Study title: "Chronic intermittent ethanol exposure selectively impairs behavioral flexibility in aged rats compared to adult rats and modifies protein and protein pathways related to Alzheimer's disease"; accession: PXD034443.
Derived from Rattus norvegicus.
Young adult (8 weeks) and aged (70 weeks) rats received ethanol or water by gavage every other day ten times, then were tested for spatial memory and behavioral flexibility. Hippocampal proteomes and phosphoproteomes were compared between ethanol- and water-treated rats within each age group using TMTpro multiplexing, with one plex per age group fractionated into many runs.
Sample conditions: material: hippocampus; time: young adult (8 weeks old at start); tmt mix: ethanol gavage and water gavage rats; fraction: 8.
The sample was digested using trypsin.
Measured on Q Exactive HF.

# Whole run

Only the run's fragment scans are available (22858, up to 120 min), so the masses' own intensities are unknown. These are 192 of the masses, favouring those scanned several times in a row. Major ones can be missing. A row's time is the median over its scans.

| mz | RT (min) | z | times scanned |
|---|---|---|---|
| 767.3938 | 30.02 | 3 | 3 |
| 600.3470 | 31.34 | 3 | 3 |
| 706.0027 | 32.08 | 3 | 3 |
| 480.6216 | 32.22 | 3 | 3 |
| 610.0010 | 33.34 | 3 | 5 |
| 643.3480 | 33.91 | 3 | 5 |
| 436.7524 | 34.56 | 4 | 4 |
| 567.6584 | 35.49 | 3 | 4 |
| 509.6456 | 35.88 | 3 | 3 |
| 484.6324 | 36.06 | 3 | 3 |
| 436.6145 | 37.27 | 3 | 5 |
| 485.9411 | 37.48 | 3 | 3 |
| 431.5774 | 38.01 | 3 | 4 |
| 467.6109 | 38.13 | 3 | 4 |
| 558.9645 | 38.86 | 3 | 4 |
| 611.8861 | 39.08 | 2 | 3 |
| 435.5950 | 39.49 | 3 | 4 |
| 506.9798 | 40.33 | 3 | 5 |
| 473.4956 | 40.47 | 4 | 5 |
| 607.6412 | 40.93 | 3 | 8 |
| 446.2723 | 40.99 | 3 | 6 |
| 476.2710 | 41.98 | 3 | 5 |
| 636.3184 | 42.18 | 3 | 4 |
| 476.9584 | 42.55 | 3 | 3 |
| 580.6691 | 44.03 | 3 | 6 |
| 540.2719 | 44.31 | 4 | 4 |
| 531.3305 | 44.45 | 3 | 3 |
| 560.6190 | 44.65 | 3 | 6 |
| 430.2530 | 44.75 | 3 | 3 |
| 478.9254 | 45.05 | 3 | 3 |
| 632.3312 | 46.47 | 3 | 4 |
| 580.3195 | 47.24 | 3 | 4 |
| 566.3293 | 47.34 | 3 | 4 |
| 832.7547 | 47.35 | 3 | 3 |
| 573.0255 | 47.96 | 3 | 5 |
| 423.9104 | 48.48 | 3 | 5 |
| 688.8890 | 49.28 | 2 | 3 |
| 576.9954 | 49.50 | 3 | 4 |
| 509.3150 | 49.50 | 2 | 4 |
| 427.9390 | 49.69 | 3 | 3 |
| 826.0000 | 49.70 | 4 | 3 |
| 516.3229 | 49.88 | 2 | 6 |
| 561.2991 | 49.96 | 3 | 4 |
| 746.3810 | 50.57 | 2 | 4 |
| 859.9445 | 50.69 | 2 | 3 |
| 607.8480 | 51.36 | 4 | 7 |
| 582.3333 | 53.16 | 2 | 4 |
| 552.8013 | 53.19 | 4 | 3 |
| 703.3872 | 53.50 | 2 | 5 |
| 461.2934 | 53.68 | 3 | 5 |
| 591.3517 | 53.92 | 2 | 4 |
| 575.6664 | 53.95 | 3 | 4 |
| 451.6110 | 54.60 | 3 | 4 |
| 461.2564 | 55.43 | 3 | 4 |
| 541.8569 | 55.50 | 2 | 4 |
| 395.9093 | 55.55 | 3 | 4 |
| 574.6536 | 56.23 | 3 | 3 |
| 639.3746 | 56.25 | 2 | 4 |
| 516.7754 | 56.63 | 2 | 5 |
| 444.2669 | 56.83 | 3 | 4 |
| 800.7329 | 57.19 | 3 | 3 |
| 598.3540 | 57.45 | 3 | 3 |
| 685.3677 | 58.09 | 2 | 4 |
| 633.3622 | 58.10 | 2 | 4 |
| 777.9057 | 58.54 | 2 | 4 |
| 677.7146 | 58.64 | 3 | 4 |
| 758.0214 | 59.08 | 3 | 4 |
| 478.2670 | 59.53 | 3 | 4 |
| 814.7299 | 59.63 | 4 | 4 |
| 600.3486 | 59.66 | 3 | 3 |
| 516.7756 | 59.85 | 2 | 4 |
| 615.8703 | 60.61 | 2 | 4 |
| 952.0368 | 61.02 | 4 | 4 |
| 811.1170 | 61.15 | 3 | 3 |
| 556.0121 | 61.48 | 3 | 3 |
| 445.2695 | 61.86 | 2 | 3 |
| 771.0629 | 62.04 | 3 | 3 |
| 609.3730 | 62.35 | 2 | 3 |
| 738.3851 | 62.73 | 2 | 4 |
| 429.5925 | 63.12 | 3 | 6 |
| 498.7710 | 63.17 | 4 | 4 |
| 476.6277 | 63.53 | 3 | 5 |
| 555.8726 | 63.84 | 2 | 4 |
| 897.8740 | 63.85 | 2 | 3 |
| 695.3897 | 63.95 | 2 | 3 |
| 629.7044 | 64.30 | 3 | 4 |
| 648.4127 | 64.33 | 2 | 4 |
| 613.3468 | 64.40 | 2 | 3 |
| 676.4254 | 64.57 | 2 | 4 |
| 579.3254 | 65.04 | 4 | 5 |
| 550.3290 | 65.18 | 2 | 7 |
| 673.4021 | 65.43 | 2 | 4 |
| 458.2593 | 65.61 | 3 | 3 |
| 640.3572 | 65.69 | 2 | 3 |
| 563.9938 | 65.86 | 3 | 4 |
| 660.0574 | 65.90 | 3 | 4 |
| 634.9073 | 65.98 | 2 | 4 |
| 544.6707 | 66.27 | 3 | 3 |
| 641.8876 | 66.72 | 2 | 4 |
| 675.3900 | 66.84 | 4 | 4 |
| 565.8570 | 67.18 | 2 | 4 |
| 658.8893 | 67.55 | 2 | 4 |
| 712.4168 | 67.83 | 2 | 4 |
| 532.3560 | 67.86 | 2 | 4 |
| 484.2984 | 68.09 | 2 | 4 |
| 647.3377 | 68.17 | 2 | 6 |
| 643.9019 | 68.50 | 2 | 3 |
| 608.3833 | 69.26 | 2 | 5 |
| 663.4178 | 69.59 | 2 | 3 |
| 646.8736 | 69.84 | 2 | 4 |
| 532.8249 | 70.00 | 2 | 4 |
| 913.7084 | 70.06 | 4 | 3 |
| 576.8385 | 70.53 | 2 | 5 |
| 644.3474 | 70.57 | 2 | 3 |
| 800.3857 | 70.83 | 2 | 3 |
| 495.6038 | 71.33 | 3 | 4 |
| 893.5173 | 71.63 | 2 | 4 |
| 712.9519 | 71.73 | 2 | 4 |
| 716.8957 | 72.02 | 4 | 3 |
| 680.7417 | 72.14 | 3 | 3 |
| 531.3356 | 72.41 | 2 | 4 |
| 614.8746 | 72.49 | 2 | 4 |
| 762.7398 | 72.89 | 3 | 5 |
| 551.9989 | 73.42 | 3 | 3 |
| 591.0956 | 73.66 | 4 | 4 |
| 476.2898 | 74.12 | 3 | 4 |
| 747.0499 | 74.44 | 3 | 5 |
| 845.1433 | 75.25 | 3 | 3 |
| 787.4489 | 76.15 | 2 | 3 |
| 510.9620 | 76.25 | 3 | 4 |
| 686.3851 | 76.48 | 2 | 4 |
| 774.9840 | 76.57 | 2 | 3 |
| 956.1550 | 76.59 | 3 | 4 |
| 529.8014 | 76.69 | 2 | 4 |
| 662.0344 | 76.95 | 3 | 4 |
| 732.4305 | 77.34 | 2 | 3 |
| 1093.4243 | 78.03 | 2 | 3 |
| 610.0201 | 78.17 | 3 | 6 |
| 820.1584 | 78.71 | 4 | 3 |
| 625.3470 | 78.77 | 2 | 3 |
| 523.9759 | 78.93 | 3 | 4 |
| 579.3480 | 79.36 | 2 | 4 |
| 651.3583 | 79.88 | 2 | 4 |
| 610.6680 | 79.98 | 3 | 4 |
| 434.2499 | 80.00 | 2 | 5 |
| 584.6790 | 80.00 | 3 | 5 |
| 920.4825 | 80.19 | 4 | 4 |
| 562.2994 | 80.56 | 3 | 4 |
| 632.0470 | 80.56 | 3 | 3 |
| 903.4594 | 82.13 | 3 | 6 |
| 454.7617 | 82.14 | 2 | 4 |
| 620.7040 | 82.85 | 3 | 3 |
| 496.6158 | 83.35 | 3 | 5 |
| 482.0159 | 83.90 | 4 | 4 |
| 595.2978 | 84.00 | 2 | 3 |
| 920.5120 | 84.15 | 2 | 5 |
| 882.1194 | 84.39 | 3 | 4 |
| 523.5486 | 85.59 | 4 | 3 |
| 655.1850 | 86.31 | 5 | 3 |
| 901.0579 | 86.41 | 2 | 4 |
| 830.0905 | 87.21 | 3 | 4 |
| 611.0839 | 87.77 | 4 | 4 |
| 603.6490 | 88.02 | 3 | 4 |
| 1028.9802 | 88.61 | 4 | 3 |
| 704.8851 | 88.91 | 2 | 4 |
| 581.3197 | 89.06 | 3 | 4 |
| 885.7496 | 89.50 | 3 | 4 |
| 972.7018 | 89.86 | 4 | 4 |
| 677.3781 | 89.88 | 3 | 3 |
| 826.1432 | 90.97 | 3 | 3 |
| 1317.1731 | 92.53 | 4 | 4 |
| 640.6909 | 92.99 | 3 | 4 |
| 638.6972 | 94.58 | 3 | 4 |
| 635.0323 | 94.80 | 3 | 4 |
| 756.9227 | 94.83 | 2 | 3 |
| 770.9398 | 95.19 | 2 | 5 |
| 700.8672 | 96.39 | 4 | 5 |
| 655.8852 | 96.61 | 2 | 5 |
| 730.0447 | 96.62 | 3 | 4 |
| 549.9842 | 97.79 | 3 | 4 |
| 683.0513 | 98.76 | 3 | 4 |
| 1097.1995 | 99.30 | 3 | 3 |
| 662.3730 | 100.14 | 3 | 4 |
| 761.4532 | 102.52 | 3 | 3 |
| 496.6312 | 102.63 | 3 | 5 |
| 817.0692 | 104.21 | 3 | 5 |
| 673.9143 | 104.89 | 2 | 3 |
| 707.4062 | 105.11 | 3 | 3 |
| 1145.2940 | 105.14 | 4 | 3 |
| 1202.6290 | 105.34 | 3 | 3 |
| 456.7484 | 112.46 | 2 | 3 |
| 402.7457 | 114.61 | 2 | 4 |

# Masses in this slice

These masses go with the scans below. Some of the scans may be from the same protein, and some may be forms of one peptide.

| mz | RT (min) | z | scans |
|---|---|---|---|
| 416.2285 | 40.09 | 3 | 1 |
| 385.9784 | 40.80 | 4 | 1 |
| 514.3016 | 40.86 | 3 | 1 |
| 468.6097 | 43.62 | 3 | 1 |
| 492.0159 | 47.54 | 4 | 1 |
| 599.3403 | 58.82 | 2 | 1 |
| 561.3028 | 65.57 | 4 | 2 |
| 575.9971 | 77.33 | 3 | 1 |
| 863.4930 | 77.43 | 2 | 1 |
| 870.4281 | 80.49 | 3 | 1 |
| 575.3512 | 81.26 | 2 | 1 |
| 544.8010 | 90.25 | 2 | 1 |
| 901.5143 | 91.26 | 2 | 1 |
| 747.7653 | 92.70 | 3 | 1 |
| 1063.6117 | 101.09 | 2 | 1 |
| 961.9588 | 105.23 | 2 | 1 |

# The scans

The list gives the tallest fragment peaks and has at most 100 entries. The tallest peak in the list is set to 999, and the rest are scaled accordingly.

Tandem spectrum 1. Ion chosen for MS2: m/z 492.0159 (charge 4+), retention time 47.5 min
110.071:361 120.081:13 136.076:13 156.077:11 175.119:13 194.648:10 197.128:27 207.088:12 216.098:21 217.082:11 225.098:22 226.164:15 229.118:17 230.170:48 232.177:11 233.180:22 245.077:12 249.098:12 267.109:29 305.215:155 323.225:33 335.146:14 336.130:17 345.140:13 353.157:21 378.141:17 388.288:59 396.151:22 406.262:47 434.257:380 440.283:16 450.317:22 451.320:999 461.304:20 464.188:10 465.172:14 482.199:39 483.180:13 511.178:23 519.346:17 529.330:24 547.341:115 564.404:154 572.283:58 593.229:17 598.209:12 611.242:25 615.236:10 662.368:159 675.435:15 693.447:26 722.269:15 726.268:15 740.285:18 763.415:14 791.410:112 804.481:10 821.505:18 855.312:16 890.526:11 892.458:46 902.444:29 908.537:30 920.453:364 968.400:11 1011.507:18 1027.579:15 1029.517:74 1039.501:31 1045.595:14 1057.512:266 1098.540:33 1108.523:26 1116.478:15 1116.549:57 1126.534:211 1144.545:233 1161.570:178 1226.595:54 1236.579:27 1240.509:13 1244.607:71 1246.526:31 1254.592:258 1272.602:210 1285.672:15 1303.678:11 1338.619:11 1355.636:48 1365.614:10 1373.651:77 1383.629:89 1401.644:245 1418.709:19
Top candidate: (tmtpro)-ELDEEHSQELK(tmtpro)
Estimated confidence: confident, 99%
Alternatives: none found
Protein: STE20-like serine/threonine-protein kinase (Slk, O08815)
Fragment ions: {"110.07": "immonium H", "207.09": "int(HS-H2O)", "216.10": "int(SQ)", "217.08": "int(DE-CO)", "225.10": "int(HS)", "226.16": "y1²⁺", "229.12": "int(LD)", "245.08": "int(DE)", "249.10": "int(EH-H2O)", "267.11": "int(EH)", "305.22": "whole tag", "335.15": "int(HSQ-H2O)", "345.14": "int(SQE)", "353.16": "int(HSQ)", "378.14": "int(EEH-H2O)", "396.15": "int(EEH)", "406.26": "a1", "434.26": "b1", "451.32": "y1", "482.20": "int(EHSQ)", "483.18": "int(EEHS)", "511.18": "int(DEEH)", "519.35": "a2", "529.33": "b2-H2O", "547.34": "b2", "564.40": "y2", "662.37": "b3", "675.44": "y3-H2O", "693.45": "y3", "763.42": "a4", "791.41": "b4", "804.48": "y4-NH3", "821.51": "y4", "890.53": "y5-H2O", "892.46": "a5", "902.44": "b5-H2O", "908.54": "y5", "920.45": "b5", "1027.58": "y6-H2O", "1029.52": "a6", "1039.50": "b6-H2O", "1045.60": "y6", "1057.51": "b6", "1116.55": "a7", "1126.53": "b7-H2O", "1144.55": "b7", "1244.61": "a8", "1254.59": "b8-H2O", "1272.60": "b8", "1285.67": "y8-H2O", "1303.68": "y8", "1373.65": "a9", "1383.63": "b9-H2O", "1401.64": "b9", "1418.71": "y9"}

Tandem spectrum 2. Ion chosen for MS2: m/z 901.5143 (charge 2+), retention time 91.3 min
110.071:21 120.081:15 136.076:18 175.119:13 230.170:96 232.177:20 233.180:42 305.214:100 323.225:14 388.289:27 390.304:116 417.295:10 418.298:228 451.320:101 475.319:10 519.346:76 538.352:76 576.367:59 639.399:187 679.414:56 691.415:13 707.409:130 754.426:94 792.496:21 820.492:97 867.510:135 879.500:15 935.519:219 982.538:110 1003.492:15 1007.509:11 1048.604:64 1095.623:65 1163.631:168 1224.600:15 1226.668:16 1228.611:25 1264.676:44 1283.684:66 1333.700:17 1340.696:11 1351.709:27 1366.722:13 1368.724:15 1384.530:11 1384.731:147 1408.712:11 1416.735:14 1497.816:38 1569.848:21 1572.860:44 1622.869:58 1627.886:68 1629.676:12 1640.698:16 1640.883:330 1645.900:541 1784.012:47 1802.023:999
Top candidate: (tmtpro)-ITGMIDLDTSK(tmtpro)
Estimated confidence: confident, 99%
Alternatives: none found
Protein: Oxysterol-binding protein (Osbpl2, A6KMB6)
Fragment ions: {"305.21": "whole tag", "390.30": "a1", "418.30": "b1", "451.32": "y1", "519.35": "b2", "538.35": "y2", "576.37": "b3", "639.40": "y3", "679.41": "a4", "707.41": "b4", "754.43": "y4", "792.50": "a5", "820.49": "b5", "867.51": "y5", "935.52": "b6", "982.54": "y6", "1048.60": "b7", "1095.62": "y7", "1163.63": "b8", "1226.67": "y8", "1264.68": "b9", "1283.68": "y9", "1333.70": "b10-H2O", "1351.71": "b10", "1366.72": "y10-H2O", "1384.73": "y10", "1802.02": "precursor"}

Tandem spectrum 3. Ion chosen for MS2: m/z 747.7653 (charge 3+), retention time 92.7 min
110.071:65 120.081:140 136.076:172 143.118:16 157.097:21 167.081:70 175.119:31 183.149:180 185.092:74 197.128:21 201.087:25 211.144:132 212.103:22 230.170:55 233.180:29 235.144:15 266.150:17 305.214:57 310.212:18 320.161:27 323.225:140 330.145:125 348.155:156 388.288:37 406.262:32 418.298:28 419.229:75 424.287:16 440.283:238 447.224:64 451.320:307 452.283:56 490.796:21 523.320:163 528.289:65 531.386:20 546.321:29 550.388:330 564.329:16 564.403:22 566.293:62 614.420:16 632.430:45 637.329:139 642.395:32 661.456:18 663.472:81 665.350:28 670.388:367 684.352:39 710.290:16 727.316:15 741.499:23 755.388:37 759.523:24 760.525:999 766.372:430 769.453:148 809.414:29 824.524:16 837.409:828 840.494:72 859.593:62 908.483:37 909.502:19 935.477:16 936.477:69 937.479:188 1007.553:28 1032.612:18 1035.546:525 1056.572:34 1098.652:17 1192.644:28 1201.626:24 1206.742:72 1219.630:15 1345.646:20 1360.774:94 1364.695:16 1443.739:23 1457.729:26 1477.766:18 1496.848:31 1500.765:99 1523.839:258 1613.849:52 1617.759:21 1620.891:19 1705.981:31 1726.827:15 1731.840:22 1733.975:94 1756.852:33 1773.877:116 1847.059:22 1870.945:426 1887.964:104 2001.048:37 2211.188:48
Top candidate: (tmtpro)-TC(cam)AEAVVPSYVPIVK(tmtpro)
Estimated confidence: confident, 99%
Alternatives: none found
Protein: Oxygen-dependent coproporphyrinogen-III oxidase, mitochondrial (Cpox, Q3B7D0)
Fragment ions: {"136.08": "immonium Y", "157.10": "int(PS-CO)", "167.08": "int(PS-H2O)", "183.15": "int(PI-CO)", "185.09": "int(PS)", "197.13": "int(VP)", "201.09": "int(AE)", "211.14": "int(PI)", "305.21": "whole tag", "310.21": "int(VPI)", "330.15": "int(PSY-H2O)", "348.16": "int(PSY)", "406.26": "b1", "447.22": "int(VPSY)", "451.32": "y1", "550.39": "y2", "566.29": "b2", "637.33": "b3", "663.47": "y3", "760.53": "y4", "766.37": "b4", "809.41": "a5", "837.41": "b5", "859.59": "y5", "908.48": "a6", "936.48": "b6", "1007.55": "a7", "1035.55": "b7", "1201.63": "b9-H2O", "1206.74": "y8", "1219.63": "b9", "1364.70": "b10-H2O"}

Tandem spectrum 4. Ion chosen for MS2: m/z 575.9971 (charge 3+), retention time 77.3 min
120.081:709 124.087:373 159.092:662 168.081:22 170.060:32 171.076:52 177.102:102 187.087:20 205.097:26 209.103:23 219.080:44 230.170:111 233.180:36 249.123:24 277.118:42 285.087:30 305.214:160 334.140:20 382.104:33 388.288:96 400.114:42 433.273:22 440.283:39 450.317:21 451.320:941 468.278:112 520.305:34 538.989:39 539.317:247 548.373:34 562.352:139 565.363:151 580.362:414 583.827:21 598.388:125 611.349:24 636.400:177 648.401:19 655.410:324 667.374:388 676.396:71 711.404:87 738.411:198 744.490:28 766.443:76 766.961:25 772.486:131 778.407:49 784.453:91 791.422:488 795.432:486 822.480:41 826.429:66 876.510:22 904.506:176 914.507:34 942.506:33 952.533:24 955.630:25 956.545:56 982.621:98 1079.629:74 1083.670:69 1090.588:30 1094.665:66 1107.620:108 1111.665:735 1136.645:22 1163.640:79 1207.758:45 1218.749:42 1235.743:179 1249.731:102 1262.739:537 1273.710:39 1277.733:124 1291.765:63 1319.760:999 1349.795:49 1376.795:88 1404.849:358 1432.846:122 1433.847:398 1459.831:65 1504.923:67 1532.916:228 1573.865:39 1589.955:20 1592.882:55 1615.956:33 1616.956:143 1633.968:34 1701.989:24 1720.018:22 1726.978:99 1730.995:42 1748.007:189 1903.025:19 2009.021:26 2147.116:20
Top candidate: (tmtpro)-GASGVDLWANK(tmtpro)
Estimated confidence: confident, 99%
Alternatives: none found
Protein: inositol-1,4-bisphosphate 1-phosphatase (Inpp1, A0ABK0LV86)
Fragment ions: {"159.09": "immonium W", "305.21": "whole tag", "433.27": "b2", "451.32": "y1", "520.31": "b3", "565.36": "y2", "636.40": "y3", "648.40": "a5", "676.40": "b5", "791.42": "b6", "822.48": "y4", "876.51": "a7", "904.51": "b7", "1090.59": "b8"}

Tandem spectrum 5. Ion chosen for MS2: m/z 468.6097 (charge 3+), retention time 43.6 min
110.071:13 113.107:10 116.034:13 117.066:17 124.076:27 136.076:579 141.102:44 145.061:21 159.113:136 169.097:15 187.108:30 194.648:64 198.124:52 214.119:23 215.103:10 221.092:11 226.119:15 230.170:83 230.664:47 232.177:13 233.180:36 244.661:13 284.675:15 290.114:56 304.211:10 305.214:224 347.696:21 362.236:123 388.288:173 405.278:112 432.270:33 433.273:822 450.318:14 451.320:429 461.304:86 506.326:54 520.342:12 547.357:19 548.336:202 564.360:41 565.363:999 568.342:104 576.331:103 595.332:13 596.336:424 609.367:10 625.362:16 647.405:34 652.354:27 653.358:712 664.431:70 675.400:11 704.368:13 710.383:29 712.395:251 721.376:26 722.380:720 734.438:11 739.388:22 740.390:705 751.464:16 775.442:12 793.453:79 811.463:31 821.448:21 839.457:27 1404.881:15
Top candidate: (tmtpro)-GAYGSVNK(tmtpro)
Estimated confidence: confident, 99%
Alternatives: none found
Protein: mitogen-activated protein kinase kinase (Map2k4, A0A8I5ZS39)
Fragment ions: {"117.07": "int(GS-CO)", "136.08": "immonium Y", "145.06": "int(GS)", "159.11": "int(SV-CO)", "169.10": "int(SV-H2O)", "187.11": "int(SV)", "214.12": "int(VN)", "221.09": "int(YG)", "305.21": "whole tag", "362.24": "b1", "405.28": "a2", "433.27": "b2", "451.32": "y1", "547.36": "y2-H2O", "548.34": "y2-NH3", "565.36": "y2", "568.34": "a3", "596.34": "b3", "625.36": "a4", "647.41": "y3-NH3", "653.36": "b4", "664.43": "y3", "712.40": "a5", "722.38": "b5-H2O", "734.44": "y4-NH3", "740.39": "b5", "751.46": "y4", "811.46": "a6", "821.45": "b6-H2O", "839.46": "b6"}

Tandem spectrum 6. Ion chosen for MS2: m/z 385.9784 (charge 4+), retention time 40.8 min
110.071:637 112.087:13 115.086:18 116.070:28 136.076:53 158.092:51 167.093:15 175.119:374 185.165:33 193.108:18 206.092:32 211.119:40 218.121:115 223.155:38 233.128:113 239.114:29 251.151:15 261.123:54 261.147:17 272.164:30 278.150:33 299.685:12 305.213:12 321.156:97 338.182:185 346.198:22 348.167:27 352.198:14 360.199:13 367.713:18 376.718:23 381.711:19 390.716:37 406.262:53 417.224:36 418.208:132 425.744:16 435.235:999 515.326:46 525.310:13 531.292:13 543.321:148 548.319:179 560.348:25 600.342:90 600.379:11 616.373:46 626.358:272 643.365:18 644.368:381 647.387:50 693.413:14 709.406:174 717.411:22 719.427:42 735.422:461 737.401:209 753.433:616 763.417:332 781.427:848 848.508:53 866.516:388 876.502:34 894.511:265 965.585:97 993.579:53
Top candidate: (tmtpro)-THTHIVIPYR
Estimated confidence: confident, 99%
Alternatives: none found
Protein: Amyloid-beta precursor protein (App, P08592)
Fragment ions: {"110.07": "immonium H", "112.09": "immonium R-NH3", "136.08": "immonium Y", "158.09": "y1-NH3", "175.12": "y1", "211.12": "int(HT-CO)", "218.12": "y3²⁺", "223.16": "int(HI-CO)", "233.13": "int(PY-CO)", "239.11": "int(HT)", "251.15": "int(HI)", "261.12": "int(PY)", "261.15": "b4³⁺", "272.16": "b2²⁺", "305.21": "whole tag", "321.16": "y2-NH3", "338.18": "y2", "352.20": "int(THI)", "406.26": "b1", "417.22": "y3-H2O", "418.21": "y3-NH3", "435.24": "y3", "515.33": "a2", "525.31": "b2-H2O", "531.29": "y4-NH3", "543.32": "b2", "548.32": "y4", "616.37": "a3", "626.36": "b3-H2O", "644.37": "b3", "647.39": "y5", "753.43": "a4", "763.42": "b4-H2O", "781.43": "b4", "866.52": "a5", "876.50": "b5-H2O", "894.51": "b5", "965.59": "a6", "993.58": "b6"}

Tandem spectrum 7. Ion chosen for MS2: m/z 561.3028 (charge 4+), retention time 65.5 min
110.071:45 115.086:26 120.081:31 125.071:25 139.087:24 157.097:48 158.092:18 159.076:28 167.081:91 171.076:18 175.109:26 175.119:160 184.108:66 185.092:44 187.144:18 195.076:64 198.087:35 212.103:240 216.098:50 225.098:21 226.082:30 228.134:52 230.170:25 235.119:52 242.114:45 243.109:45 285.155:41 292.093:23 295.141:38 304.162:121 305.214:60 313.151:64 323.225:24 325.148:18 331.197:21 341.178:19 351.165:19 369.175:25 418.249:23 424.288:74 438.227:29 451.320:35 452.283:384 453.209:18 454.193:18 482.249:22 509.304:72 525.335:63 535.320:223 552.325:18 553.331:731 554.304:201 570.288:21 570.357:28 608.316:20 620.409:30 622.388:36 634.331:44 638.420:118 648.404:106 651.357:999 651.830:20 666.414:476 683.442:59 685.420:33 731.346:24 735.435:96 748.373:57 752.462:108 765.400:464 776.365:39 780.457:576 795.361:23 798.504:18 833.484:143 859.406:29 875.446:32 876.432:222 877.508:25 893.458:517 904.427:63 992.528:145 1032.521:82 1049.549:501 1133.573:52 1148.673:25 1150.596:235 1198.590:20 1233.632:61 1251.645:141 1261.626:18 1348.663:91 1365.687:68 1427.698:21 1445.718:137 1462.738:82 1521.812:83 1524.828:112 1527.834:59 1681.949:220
Top candidate: (tmtpro)-FTLNPNTTGVQNPHIER
Estimated confidence: confident, 99%
Alternatives: none found
Protein: mitogen-activated protein kinase kinase (Map2k4, A0A8I5ZS39)
Fragment ions: {"110.07": "immonium H", "120.08": "immonium F", "157.10": "int(GV)", "158.09": "y1-NH3", "159.08": "int(TG)", "175.12": "y1", "184.11": "int(NP-CO)", "198.09": "int(NT-H2O)", "212.10": "int(NP)", "216.10": "int(NT)", "228.13": "int(LN)", "235.12": "int(PH)", "243.11": "int(QN)", "285.16": "int(GVQ)", "295.14": "int(PNT-H2O)", "304.16": "y2", "305.21": "whole tag", "313.15": "int(PNT)", "424.29": "a1", "438.23": "y7-H2O²⁺", "452.28": "b1", "525.34": "a2", "535.32": "b2-H2O", "553.33": "b2", "554.30": "y4", "570.29": "int(PNTTGV)", "634.33": "y5-NH3", "638.42": "a3", "648.40": "b3-H2O", "651.36": "y5", "666.41": "b3", "748.37": "y6-NH3", "752.46": "a4", "765.40": "y6", "780.46": "b4", "875.45": "y7-H2O", "876.43": "y7-NH3", "877.51": "b5", "893.46": "y7", "992.53": "y8", "1032.52": "y9-NH3", "1049.55": "y9", "1133.57": "y10-NH3", "1150.60": "y10", "1233.63": "b9-NH3", "1251.65": "y11", "1348.66": "y12-NH3", "1365.69": "y12", "1445.72": "y13-NH3", "1462.74": "y13"}

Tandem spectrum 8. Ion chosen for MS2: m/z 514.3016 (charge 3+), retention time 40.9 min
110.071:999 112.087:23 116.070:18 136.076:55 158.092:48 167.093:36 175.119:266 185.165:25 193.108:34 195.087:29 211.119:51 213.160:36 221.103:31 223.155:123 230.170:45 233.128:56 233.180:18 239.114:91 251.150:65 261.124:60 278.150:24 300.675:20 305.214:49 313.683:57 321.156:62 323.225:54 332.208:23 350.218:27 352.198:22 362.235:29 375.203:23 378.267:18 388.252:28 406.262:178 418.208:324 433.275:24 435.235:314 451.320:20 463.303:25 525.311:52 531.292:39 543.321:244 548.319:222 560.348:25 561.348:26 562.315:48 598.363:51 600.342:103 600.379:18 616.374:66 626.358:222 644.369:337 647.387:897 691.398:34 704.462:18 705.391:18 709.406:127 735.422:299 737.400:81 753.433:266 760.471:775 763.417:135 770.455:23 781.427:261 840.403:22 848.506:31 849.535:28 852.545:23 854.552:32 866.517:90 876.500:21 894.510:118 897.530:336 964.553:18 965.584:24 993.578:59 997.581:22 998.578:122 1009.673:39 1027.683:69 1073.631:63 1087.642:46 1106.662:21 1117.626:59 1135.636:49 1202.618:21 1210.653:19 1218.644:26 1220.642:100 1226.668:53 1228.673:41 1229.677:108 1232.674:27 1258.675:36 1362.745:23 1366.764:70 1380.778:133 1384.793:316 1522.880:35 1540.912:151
Same neutral mass as scan 6, in a different charge state and at about the same time. The peaks in common include that scan's b3, b4, b5, b6, y1, y3, y4 and y5.
Top candidate: (tmtpro)-THTHIVIPYR
Estimated confidence: confident, 99%
Alternatives: none found
Protein: Amyloid-beta precursor protein (App, P08592)
Fragment ions: {"110.07": "immonium H", "112.09": "immonium R-NH3", "136.08": "immonium Y", "158.09": "y1-NH3", "175.12": "y1", "185.17": "int(IV-CO)", "211.12": "int(HT-CO)", "213.16": "int(IV)", "221.10": "int(HT-H2O)", "223.16": "int(HI-CO)", "233.13": "int(PY-CO)", "239.11": "int(HT)", "251.15": "int(HI)", "261.12": "int(PY)", "305.21": "whole tag", "313.68": "b3-H2O²⁺", "321.16": "y2-NH3", "350.22": "int(HIV)", "352.20": "int(THI)", "378.27": "a1", "406.26": "b1", "418.21": "y3-NH3", "435.24": "y3", "463.30": "int(HIVI)", "525.31": "b2-H2O", "531.29": "y4-NH3", "543.32": "b2", "548.32": "y4", "616.37": "a3", "626.36": "b3-H2O", "644.37": "b3", "647.39": "y5", "753.43": "a4", "760.47": "y6", "763.42": "b4-H2O", "781.43": "b4", "866.52": "a5", "876.50": "b5-H2O", "894.51": "b5", "897.53": "y7", "965.58": "a6", "993.58": "b6", "998.58": "y8", "1106.66": "b7", "1117.63": "y9-H2O", "1135.64": "y9"}

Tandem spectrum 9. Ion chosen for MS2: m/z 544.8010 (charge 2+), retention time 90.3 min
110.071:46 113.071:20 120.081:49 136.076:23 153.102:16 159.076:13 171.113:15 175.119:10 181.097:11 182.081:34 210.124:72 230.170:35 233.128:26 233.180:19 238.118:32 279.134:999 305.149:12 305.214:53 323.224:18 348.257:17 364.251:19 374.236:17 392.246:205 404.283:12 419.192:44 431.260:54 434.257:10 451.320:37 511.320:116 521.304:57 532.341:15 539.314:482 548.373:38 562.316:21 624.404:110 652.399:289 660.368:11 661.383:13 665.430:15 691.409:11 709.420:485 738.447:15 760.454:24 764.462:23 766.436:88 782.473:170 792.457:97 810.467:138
Top candidate: (tmtpro)-SFIGTPY
Estimated confidence: confident, 99%
Alternatives: none found
Protein: STE20-like serine/threonine-protein kinase (Slk, O08815) (or a close relative)
Fragment ions: {"120.08": "immonium F", "136.08": "immonium Y", "159.08": "int(GT)", "171.11": "int(IG)", "182.08": "y1", "279.13": "y2", "305.21": "whole tag", "364.25": "a1", "392.25": "b1", "419.19": "y4-H2O", "511.32": "a2", "521.30": "b2-H2O", "539.31": "b2", "624.40": "a3", "652.40": "b3", "691.41": "b4-H2O", "709.42": "b4", "782.47": "a5", "792.46": "b5-H2O", "810.47": "b5"}

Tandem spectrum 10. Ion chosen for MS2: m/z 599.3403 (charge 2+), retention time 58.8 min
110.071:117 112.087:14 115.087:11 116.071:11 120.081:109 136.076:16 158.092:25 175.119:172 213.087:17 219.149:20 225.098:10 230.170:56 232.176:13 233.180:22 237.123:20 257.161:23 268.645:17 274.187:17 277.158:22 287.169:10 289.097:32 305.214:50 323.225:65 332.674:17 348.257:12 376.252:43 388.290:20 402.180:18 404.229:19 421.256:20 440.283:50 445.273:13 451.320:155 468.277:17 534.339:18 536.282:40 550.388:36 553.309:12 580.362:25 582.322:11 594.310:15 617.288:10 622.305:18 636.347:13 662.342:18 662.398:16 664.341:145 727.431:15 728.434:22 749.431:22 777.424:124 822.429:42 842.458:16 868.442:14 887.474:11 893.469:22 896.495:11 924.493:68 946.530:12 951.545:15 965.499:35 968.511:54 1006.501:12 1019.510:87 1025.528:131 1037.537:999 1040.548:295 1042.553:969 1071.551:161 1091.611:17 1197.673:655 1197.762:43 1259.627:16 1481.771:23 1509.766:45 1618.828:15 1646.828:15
Top candidate: (tmtpro)-AC(cam)QIFVR
Estimated confidence: confident, 99%
Alternatives: none found
Protein: Heterogeneous nuclear ribonucleoprotein M (Hnrnpm, Q62826)
Fragment ions: {"112.09": "immonium R-NH3", "120.08": "immonium F", "158.09": "y1-NH3", "175.12": "y1", "257.16": "y2-NH3", "274.19": "y2", "305.21": "whole tag", "348.26": "a1", "376.25": "b1", "404.23": "y3-NH3", "421.26": "y3", "534.34": "y4", "536.28": "b2", "636.35": "a3", "662.40": "y5", "664.34": "b3", "749.43": "a4", "777.42": "b4", "822.43": "y6", "896.50": "a5", "924.49": "b5", "1197.67": "precursor"}

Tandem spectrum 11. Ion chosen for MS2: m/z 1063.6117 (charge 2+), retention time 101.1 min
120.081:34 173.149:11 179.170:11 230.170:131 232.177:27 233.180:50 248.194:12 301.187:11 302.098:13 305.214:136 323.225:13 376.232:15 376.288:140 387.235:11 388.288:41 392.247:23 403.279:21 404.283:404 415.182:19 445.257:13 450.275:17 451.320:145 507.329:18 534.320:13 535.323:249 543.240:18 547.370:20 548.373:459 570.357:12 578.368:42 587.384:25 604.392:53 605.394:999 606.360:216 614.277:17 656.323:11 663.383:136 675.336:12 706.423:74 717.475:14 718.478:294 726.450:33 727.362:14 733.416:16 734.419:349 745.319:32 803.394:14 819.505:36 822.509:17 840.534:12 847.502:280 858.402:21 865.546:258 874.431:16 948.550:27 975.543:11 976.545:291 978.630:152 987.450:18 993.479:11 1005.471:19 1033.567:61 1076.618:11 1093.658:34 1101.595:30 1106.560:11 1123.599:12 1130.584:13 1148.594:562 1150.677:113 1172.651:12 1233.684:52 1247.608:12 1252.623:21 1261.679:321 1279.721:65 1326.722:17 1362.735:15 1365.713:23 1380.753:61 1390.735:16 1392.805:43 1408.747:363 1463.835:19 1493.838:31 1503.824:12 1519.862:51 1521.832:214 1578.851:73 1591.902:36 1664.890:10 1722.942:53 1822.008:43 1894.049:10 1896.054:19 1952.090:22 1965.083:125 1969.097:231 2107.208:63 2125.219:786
Top candidate: (tmtpro)-VMAGALEGDIFIGPK(tmtpro)
Estimated confidence: possible, 50%
Alternatives: (tmtpro)-VMAGALEGDLFIGPK(tmtpro) (possible, 50%)
The I/L forms fit the peaks equally well.
Protein: Alpha-centractin (Actr1a, P85515)
Fragment ions (first sequence): {"120.08": "immonium F", "302.10": "int(EGD)", "305.21": "whole tag", "376.29": "a1", "404.28": "b1", "415.18": "int(LEGD)", "451.32": "y1", "507.33": "a2", "535.32": "b2", "548.37": "y2", "578.37": "a3", "587.38": "y3-H2O", "605.39": "y3", "606.36": "b3", "663.38": "b4", "706.42": "a5", "718.48": "y4", "734.42": "b5", "819.51": "a6", "847.50": "b6", "865.55": "y5", "948.55": "a7", "976.55": "b7", "978.63": "y6", "1033.57": "b8", "1093.66": "y7", "1130.58": "b9-H2O", "1148.59": "b9", "1150.68": "y8", "1233.68": "a10", "1261.68": "b10", "1279.72": "y9", "1380.75": "a11", "1390.74": "b11-H2O", "1392.81": "y10", "1408.75": "b11", "1463.84": "y11", "1493.84": "a12", "1503.82": "b12-H2O", "1521.83": "b12", "1578.85": "b13", "1591.90": "y13", "1722.94": "y14"}

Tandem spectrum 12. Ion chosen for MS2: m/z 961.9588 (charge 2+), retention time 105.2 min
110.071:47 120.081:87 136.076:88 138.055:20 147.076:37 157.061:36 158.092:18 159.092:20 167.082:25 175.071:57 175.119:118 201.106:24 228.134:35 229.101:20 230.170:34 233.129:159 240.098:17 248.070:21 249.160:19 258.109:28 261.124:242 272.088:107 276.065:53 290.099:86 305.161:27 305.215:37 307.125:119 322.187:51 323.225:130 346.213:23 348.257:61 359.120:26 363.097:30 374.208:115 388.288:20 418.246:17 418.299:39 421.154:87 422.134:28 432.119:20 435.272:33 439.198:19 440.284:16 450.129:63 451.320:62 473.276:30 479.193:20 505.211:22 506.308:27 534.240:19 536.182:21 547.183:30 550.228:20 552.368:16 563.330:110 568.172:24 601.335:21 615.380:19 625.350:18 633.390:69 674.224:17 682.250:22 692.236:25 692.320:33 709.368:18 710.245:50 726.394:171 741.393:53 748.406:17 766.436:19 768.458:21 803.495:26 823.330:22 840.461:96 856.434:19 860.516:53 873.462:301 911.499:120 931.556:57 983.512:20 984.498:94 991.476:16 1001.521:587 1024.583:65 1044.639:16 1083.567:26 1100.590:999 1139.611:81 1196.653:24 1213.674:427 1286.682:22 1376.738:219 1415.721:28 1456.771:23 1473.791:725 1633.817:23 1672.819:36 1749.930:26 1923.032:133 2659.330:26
Top candidate: SSDC(cam)PYIVQFYGALFR
Estimated confidence: confident, 99%
Alternatives: none found
Protein: mitogen-activated protein kinase kinase (Map2k4, A0A8I5ZS39)
Fragment ions: {"120.08": "immonium F", "136.08": "immonium Y", "147.08": "a2", "157.06": "b2-H2O", "158.09": "y1-NH3", "175.07": "b2", "175.12": "y1", "228.13": "int(VQ)", "233.13": "int(PY-CO)", "248.07": "int(DC(cam)-CO)", "261.12": "int(PY)", "272.09": "b3-H2O", "276.07": "int(DC(cam))", "290.10": "b3", "305.16": "y2-NH3", "322.19": "y2", "363.10": "int(SDC(cam))", "374.21": "int(PYI)", "418.25": "y3-NH3", "421.15": "int(C(cam)PY)", "422.13": "a4", "432.12": "b4-H2O", "435.27": "y3", "439.20": "int(QFY)", "450.13": "b4", "473.28": "int(PYIV)", "506.31": "y4", "534.24": "int(C(cam)PYI)", "536.18": "int(DC(cam)PY)", "547.18": "b5", "563.33": "y5", "601.34": "int(PYIVQ)", "682.25": "a6", "692.24": "b6-H2O", "709.37": "y6-NH3", "710.25": "b6", "726.39": "y6", "748.41": "int(PYIVQF)", "823.33": "b7", "856.43": "y7-NH3", "873.46": "y7", "984.50": "y8-NH3", "1001.52": "y8", "1083.57": "y9-NH3", "1100.59": "y9", "1196.65": "y10-NH3", "1213.67": "y10", "1376.74": "y11", "1456.77": "y12-NH3", "1473.79": "y12", "1633.82": "y13"}

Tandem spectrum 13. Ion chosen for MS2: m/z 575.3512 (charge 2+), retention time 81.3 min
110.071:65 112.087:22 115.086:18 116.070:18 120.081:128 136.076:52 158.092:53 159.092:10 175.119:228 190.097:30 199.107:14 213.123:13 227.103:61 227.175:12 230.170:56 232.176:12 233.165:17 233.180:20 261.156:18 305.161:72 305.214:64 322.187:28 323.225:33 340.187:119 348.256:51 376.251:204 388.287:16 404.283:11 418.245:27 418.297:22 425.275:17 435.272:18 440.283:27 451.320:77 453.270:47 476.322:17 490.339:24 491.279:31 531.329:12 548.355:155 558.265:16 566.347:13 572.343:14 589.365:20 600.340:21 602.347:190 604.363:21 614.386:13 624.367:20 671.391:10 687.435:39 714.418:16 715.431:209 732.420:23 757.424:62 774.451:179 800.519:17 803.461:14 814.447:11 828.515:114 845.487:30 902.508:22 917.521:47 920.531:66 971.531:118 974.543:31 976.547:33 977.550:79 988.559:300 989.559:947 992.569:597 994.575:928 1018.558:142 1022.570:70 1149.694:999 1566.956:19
Top candidate: (tmtpro)-APELLFR
Estimated confidence: confident, 98%
Alternatives: none found
Protein: Alpha-centractin (Actr1a, P85515)
Fragment ions: {"112.09": "immonium R-NH3", "120.08": "immonium F", "158.09": "y1-NH3", "175.12": "y1", "305.16": "y2-NH3", "305.21": "whole tag", "322.19": "y2", "340.19": "int(PEL)", "348.26": "a1", "376.25": "b1", "418.25": "y3-NH3", "435.27": "y3", "453.27": "int(PELL)", "531.33": "y4-NH3", "548.36": "y4", "566.35": "precursor-H2O²⁺", "600.34": "int(PELLF)", "602.35": "b3", "687.44": "a4", "715.43": "b4", "757.42": "y6-NH3", "774.45": "y6", "800.52": "a5", "828.52": "b5", "1149.69": "precursor"}

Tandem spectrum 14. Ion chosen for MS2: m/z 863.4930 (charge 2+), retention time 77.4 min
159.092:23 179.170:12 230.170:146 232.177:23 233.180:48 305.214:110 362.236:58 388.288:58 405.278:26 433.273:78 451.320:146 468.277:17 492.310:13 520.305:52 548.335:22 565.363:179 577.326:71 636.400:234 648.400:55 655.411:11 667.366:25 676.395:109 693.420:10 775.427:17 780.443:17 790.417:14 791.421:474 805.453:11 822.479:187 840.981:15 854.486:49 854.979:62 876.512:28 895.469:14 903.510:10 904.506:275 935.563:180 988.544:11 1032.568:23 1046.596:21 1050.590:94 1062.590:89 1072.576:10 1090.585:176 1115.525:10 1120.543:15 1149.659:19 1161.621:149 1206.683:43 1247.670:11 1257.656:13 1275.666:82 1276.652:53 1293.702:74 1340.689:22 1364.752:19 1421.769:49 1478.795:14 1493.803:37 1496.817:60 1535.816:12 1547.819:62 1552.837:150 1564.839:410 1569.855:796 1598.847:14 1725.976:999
The same neutral mass as scan 4, in a different charge state and at about the same time. Shared peaks include that scan's b5, b6, b7, b8, y1, y2, y3 and y4.
Top candidate: (tmtpro)-GASGVDLWANK(tmtpro)
Estimated confidence: confident, 99%
Alternatives: none found
Protein: inositol-1,4-bisphosphate 1-phosphatase (Inpp1, A0ABK0LV86)
Fragment ions: {"159.09": "immonium W", "305.21": "whole tag", "362.24": "b1", "405.28": "a2", "433.27": "b2", "451.32": "y1", "492.31": "a3", "520.31": "b3", "548.34": "y2-NH3", "565.36": "y2", "577.33": "b4", "636.40": "y3", "648.40": "a5", "676.40": "b5", "791.42": "b6", "805.45": "y4-NH3", "822.48": "y4", "854.49": "precursor-H2O²⁺", "854.98": "precursor-NH3²⁺", "876.51": "a7", "904.51": "b7", "935.56": "y5", "1050.59": "y6", "1062.59": "a8", "1072.58": "b8-H2O", "1090.59": "b8", "1149.66": "y7", "1161.62": "b9", "1206.68": "y8", "1247.67": "a10", "1257.66": "b10-H2O", "1275.67": "b10", "1293.70": "y9", "1364.75": "y10", "1725.98": "precursor"}

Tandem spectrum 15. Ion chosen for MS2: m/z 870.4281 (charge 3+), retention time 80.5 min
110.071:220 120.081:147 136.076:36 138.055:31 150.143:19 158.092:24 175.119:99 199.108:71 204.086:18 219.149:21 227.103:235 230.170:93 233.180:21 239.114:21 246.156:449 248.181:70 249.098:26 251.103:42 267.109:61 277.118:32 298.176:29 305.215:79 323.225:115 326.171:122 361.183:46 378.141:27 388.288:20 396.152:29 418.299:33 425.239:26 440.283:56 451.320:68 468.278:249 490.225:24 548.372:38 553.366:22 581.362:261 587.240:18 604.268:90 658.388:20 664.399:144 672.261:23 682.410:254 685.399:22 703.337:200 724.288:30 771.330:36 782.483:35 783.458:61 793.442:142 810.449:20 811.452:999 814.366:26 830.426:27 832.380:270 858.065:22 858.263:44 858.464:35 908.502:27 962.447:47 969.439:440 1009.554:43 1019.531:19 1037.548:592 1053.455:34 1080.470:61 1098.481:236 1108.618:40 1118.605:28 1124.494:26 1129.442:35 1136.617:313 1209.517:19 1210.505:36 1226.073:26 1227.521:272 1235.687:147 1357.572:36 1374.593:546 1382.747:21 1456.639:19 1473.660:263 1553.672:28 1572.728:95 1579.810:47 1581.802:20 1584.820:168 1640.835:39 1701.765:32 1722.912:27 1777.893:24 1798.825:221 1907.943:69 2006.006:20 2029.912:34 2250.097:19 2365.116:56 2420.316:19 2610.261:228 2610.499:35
Top candidate: (tmtpro)-YITEPEVVFEEHEVNEDAR
Estimated confidence: confident, 99%
Alternatives: none found
Protein: G-rich sequence factor 1 (Grsf1, A0A8I6G4I5)
Fragment ions: {"110.07": "immonium H", "120.08": "immonium F", "136.08": "immonium Y", "158.09": "y1-NH3", "175.12": "y1", "199.11": "int(EP-CO)", "227.10": "int(EP)", "239.11": "int(EH-CO)", "246.16": "y2", "249.10": "int(EH-H2O)", "267.11": "int(EH)", "277.12": "int(FE)", "305.22": "whole tag", "326.17": "int(PEV)", "361.18": "y3", "378.14": "int(EEH-H2O)", "396.15": "int(EEH)", "425.24": "int(PEVV)", "440.28": "a1", "468.28": "b1", "490.23": "y4", "553.37": "a2", "581.36": "b2", "587.24": "y5-NH3", "604.27": "y5", "664.40": "b3-H2O", "682.41": "b3", "703.34": "y6", "783.46": "a4", "793.44": "b4-H2O", "811.45": "b4", "814.37": "y7-H2O", "832.38": "y7", "908.50": "b5", "969.44": "y8", "1009.55": "a6", "1019.53": "b6-H2O", "1037.55": "b6", "1080.47": "y9-H2O", "1098.48": "y9", "1108.62": "a7", "1118.61": "b7-H2O", "1136.62": "b7", "1209.52": "y10-H2O", "1210.51": "y10-NH3", "1227.52": "y10", "1235.69": "b8", "1357.57": "y11-NH3", "1374.59": "y11", "1382.75": "b9", "1456.64": "y12-NH3", "1473.66": "y12", "1572.73": "y13", "1640.84": "b11", "1701.77": "y14", "1777.89": "b12", "1798.83": "y15", "2006.01": "b14"}

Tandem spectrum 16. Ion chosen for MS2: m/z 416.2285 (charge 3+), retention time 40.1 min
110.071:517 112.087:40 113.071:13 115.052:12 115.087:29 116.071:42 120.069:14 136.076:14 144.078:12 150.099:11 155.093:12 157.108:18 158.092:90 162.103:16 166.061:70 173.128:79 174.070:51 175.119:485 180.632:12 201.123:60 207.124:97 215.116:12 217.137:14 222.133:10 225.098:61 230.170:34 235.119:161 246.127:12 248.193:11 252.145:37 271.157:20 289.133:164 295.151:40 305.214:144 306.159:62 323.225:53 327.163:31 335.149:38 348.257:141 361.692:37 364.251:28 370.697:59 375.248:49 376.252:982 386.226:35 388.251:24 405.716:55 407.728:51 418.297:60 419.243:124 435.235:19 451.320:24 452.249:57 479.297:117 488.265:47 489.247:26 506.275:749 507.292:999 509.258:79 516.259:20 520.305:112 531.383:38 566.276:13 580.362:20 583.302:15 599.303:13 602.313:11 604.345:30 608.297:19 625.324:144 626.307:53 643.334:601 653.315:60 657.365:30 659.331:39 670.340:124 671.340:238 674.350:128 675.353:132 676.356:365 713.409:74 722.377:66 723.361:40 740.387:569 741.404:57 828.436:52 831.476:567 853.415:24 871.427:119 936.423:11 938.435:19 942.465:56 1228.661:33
Top candidate: (tmtpro)-AMPHSIMR
Estimated confidence: confident, 99%
Alternatives: none found
Protein: Alpha-centractin (Actr1a, P85515)
Fragment ions: {"110.07": "immonium H", "112.09": "immonium R-NH3", "157.11": "y1-H2O", "158.09": "y1-NH3", "173.13": "int(SI-CO)", "175.12": "y1", "201.12": "int(SI)", "207.12": "int(PH-CO)", "215.12": "y5³⁺", "225.10": "int(HS)", "235.12": "int(PH)", "289.13": "y2-NH3", "305.21": "whole tag", "306.16": "y2", "348.26": "a1", "361.69": "y6-H2O²⁺", "370.70": "y6²⁺", "376.25": "b1", "405.72": "b5-H2O²⁺", "419.24": "y3", "435.24": "int(PHSI)", "479.30": "a2", "488.27": "y4-H2O", "489.25": "y4-NH3", "506.28": "y4", "507.29": "b2", "566.28": "int(PHSIM)", "604.35": "b3", "625.32": "y5-H2O", "626.31": "y5-NH3", "643.33": "y5", "713.41": "a4", "722.38": "y6-H2O", "723.36": "y6-NH3", "740.39": "y6", "741.40": "b4", "828.44": "b5", "853.42": "y7-H2O", "871.43": "y7"}

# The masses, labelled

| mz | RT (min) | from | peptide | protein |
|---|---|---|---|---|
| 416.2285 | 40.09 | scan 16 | (tmtpro)-AMPHSIMR | Actr1a |
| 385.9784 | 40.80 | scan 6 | (tmtpro)-THTHIVIPYR | App |
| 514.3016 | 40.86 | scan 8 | (tmtpro)-THTHIVIPYR | App |
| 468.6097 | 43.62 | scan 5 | (tmtpro)-GAYGSVNK(tmtpro) | Map2k4 |
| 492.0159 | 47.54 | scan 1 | (tmtpro)-ELDEEHSQELK(tmtpro) | Slk |
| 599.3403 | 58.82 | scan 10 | (tmtpro)-AC(cam)QIFVR | Hnrnpm |
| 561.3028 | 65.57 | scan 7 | (tmtpro)-FTLNPNTTGVQNPHIER | Map2k4 |
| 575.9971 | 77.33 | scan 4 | (tmtpro)-GASGVDLWANK(tmtpro) | Inpp1 |
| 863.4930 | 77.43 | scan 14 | (tmtpro)-GASGVDLWANK(tmtpro) | Inpp1 |
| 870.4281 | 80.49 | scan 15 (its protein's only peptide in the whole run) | (tmtpro)-YITEPEVVFEEHEVNEDAR | Grsf1 (rests on one peptide) |
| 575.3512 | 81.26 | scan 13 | (tmtpro)-APELLFR | Actr1a |
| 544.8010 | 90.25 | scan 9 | (tmtpro)-SFIGTPY | Slk (or a close relative) |
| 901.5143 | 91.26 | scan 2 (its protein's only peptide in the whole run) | (tmtpro)-ITGMIDLDTSK(tmtpro) | Osbpl2 (rests on one peptide) |
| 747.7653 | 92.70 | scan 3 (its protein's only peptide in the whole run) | (tmtpro)-TC(cam)AEAVVPSYVPIVK(tmtpro) | Cpox (rests on one peptide) |
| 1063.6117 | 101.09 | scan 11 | (tmtpro)-VMAGALEGDIFIGPK(tmtpro) (I or L uncertain) | Actr1a |
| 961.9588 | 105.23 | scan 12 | SSDC(cam)PYIVQFYGALFR | Map2k4 |

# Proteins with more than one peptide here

- Scans 1 and 9: 2 peptides of STE20-like serine/threonine-protein kinase (Slk, O08815). These scans cover residues 189-195 and 1134-1144 of its 1206 residues. 1 of the peptides could also come from a close relative.
- Scans 5, 7 and 12: 3 peptides of mitogen-activated protein kinase kinase (Map2k4, A0A8I5ZS39). These scans cover residues 57-73, 109-116 and 178-193 of its 422 residues.
- Scans 11, 13 and 16: 3 peptides of Alpha-centractin (Actr1a, P85515). These scans cover residues 47-61, 175-182 and 258-264 of its 376 residues.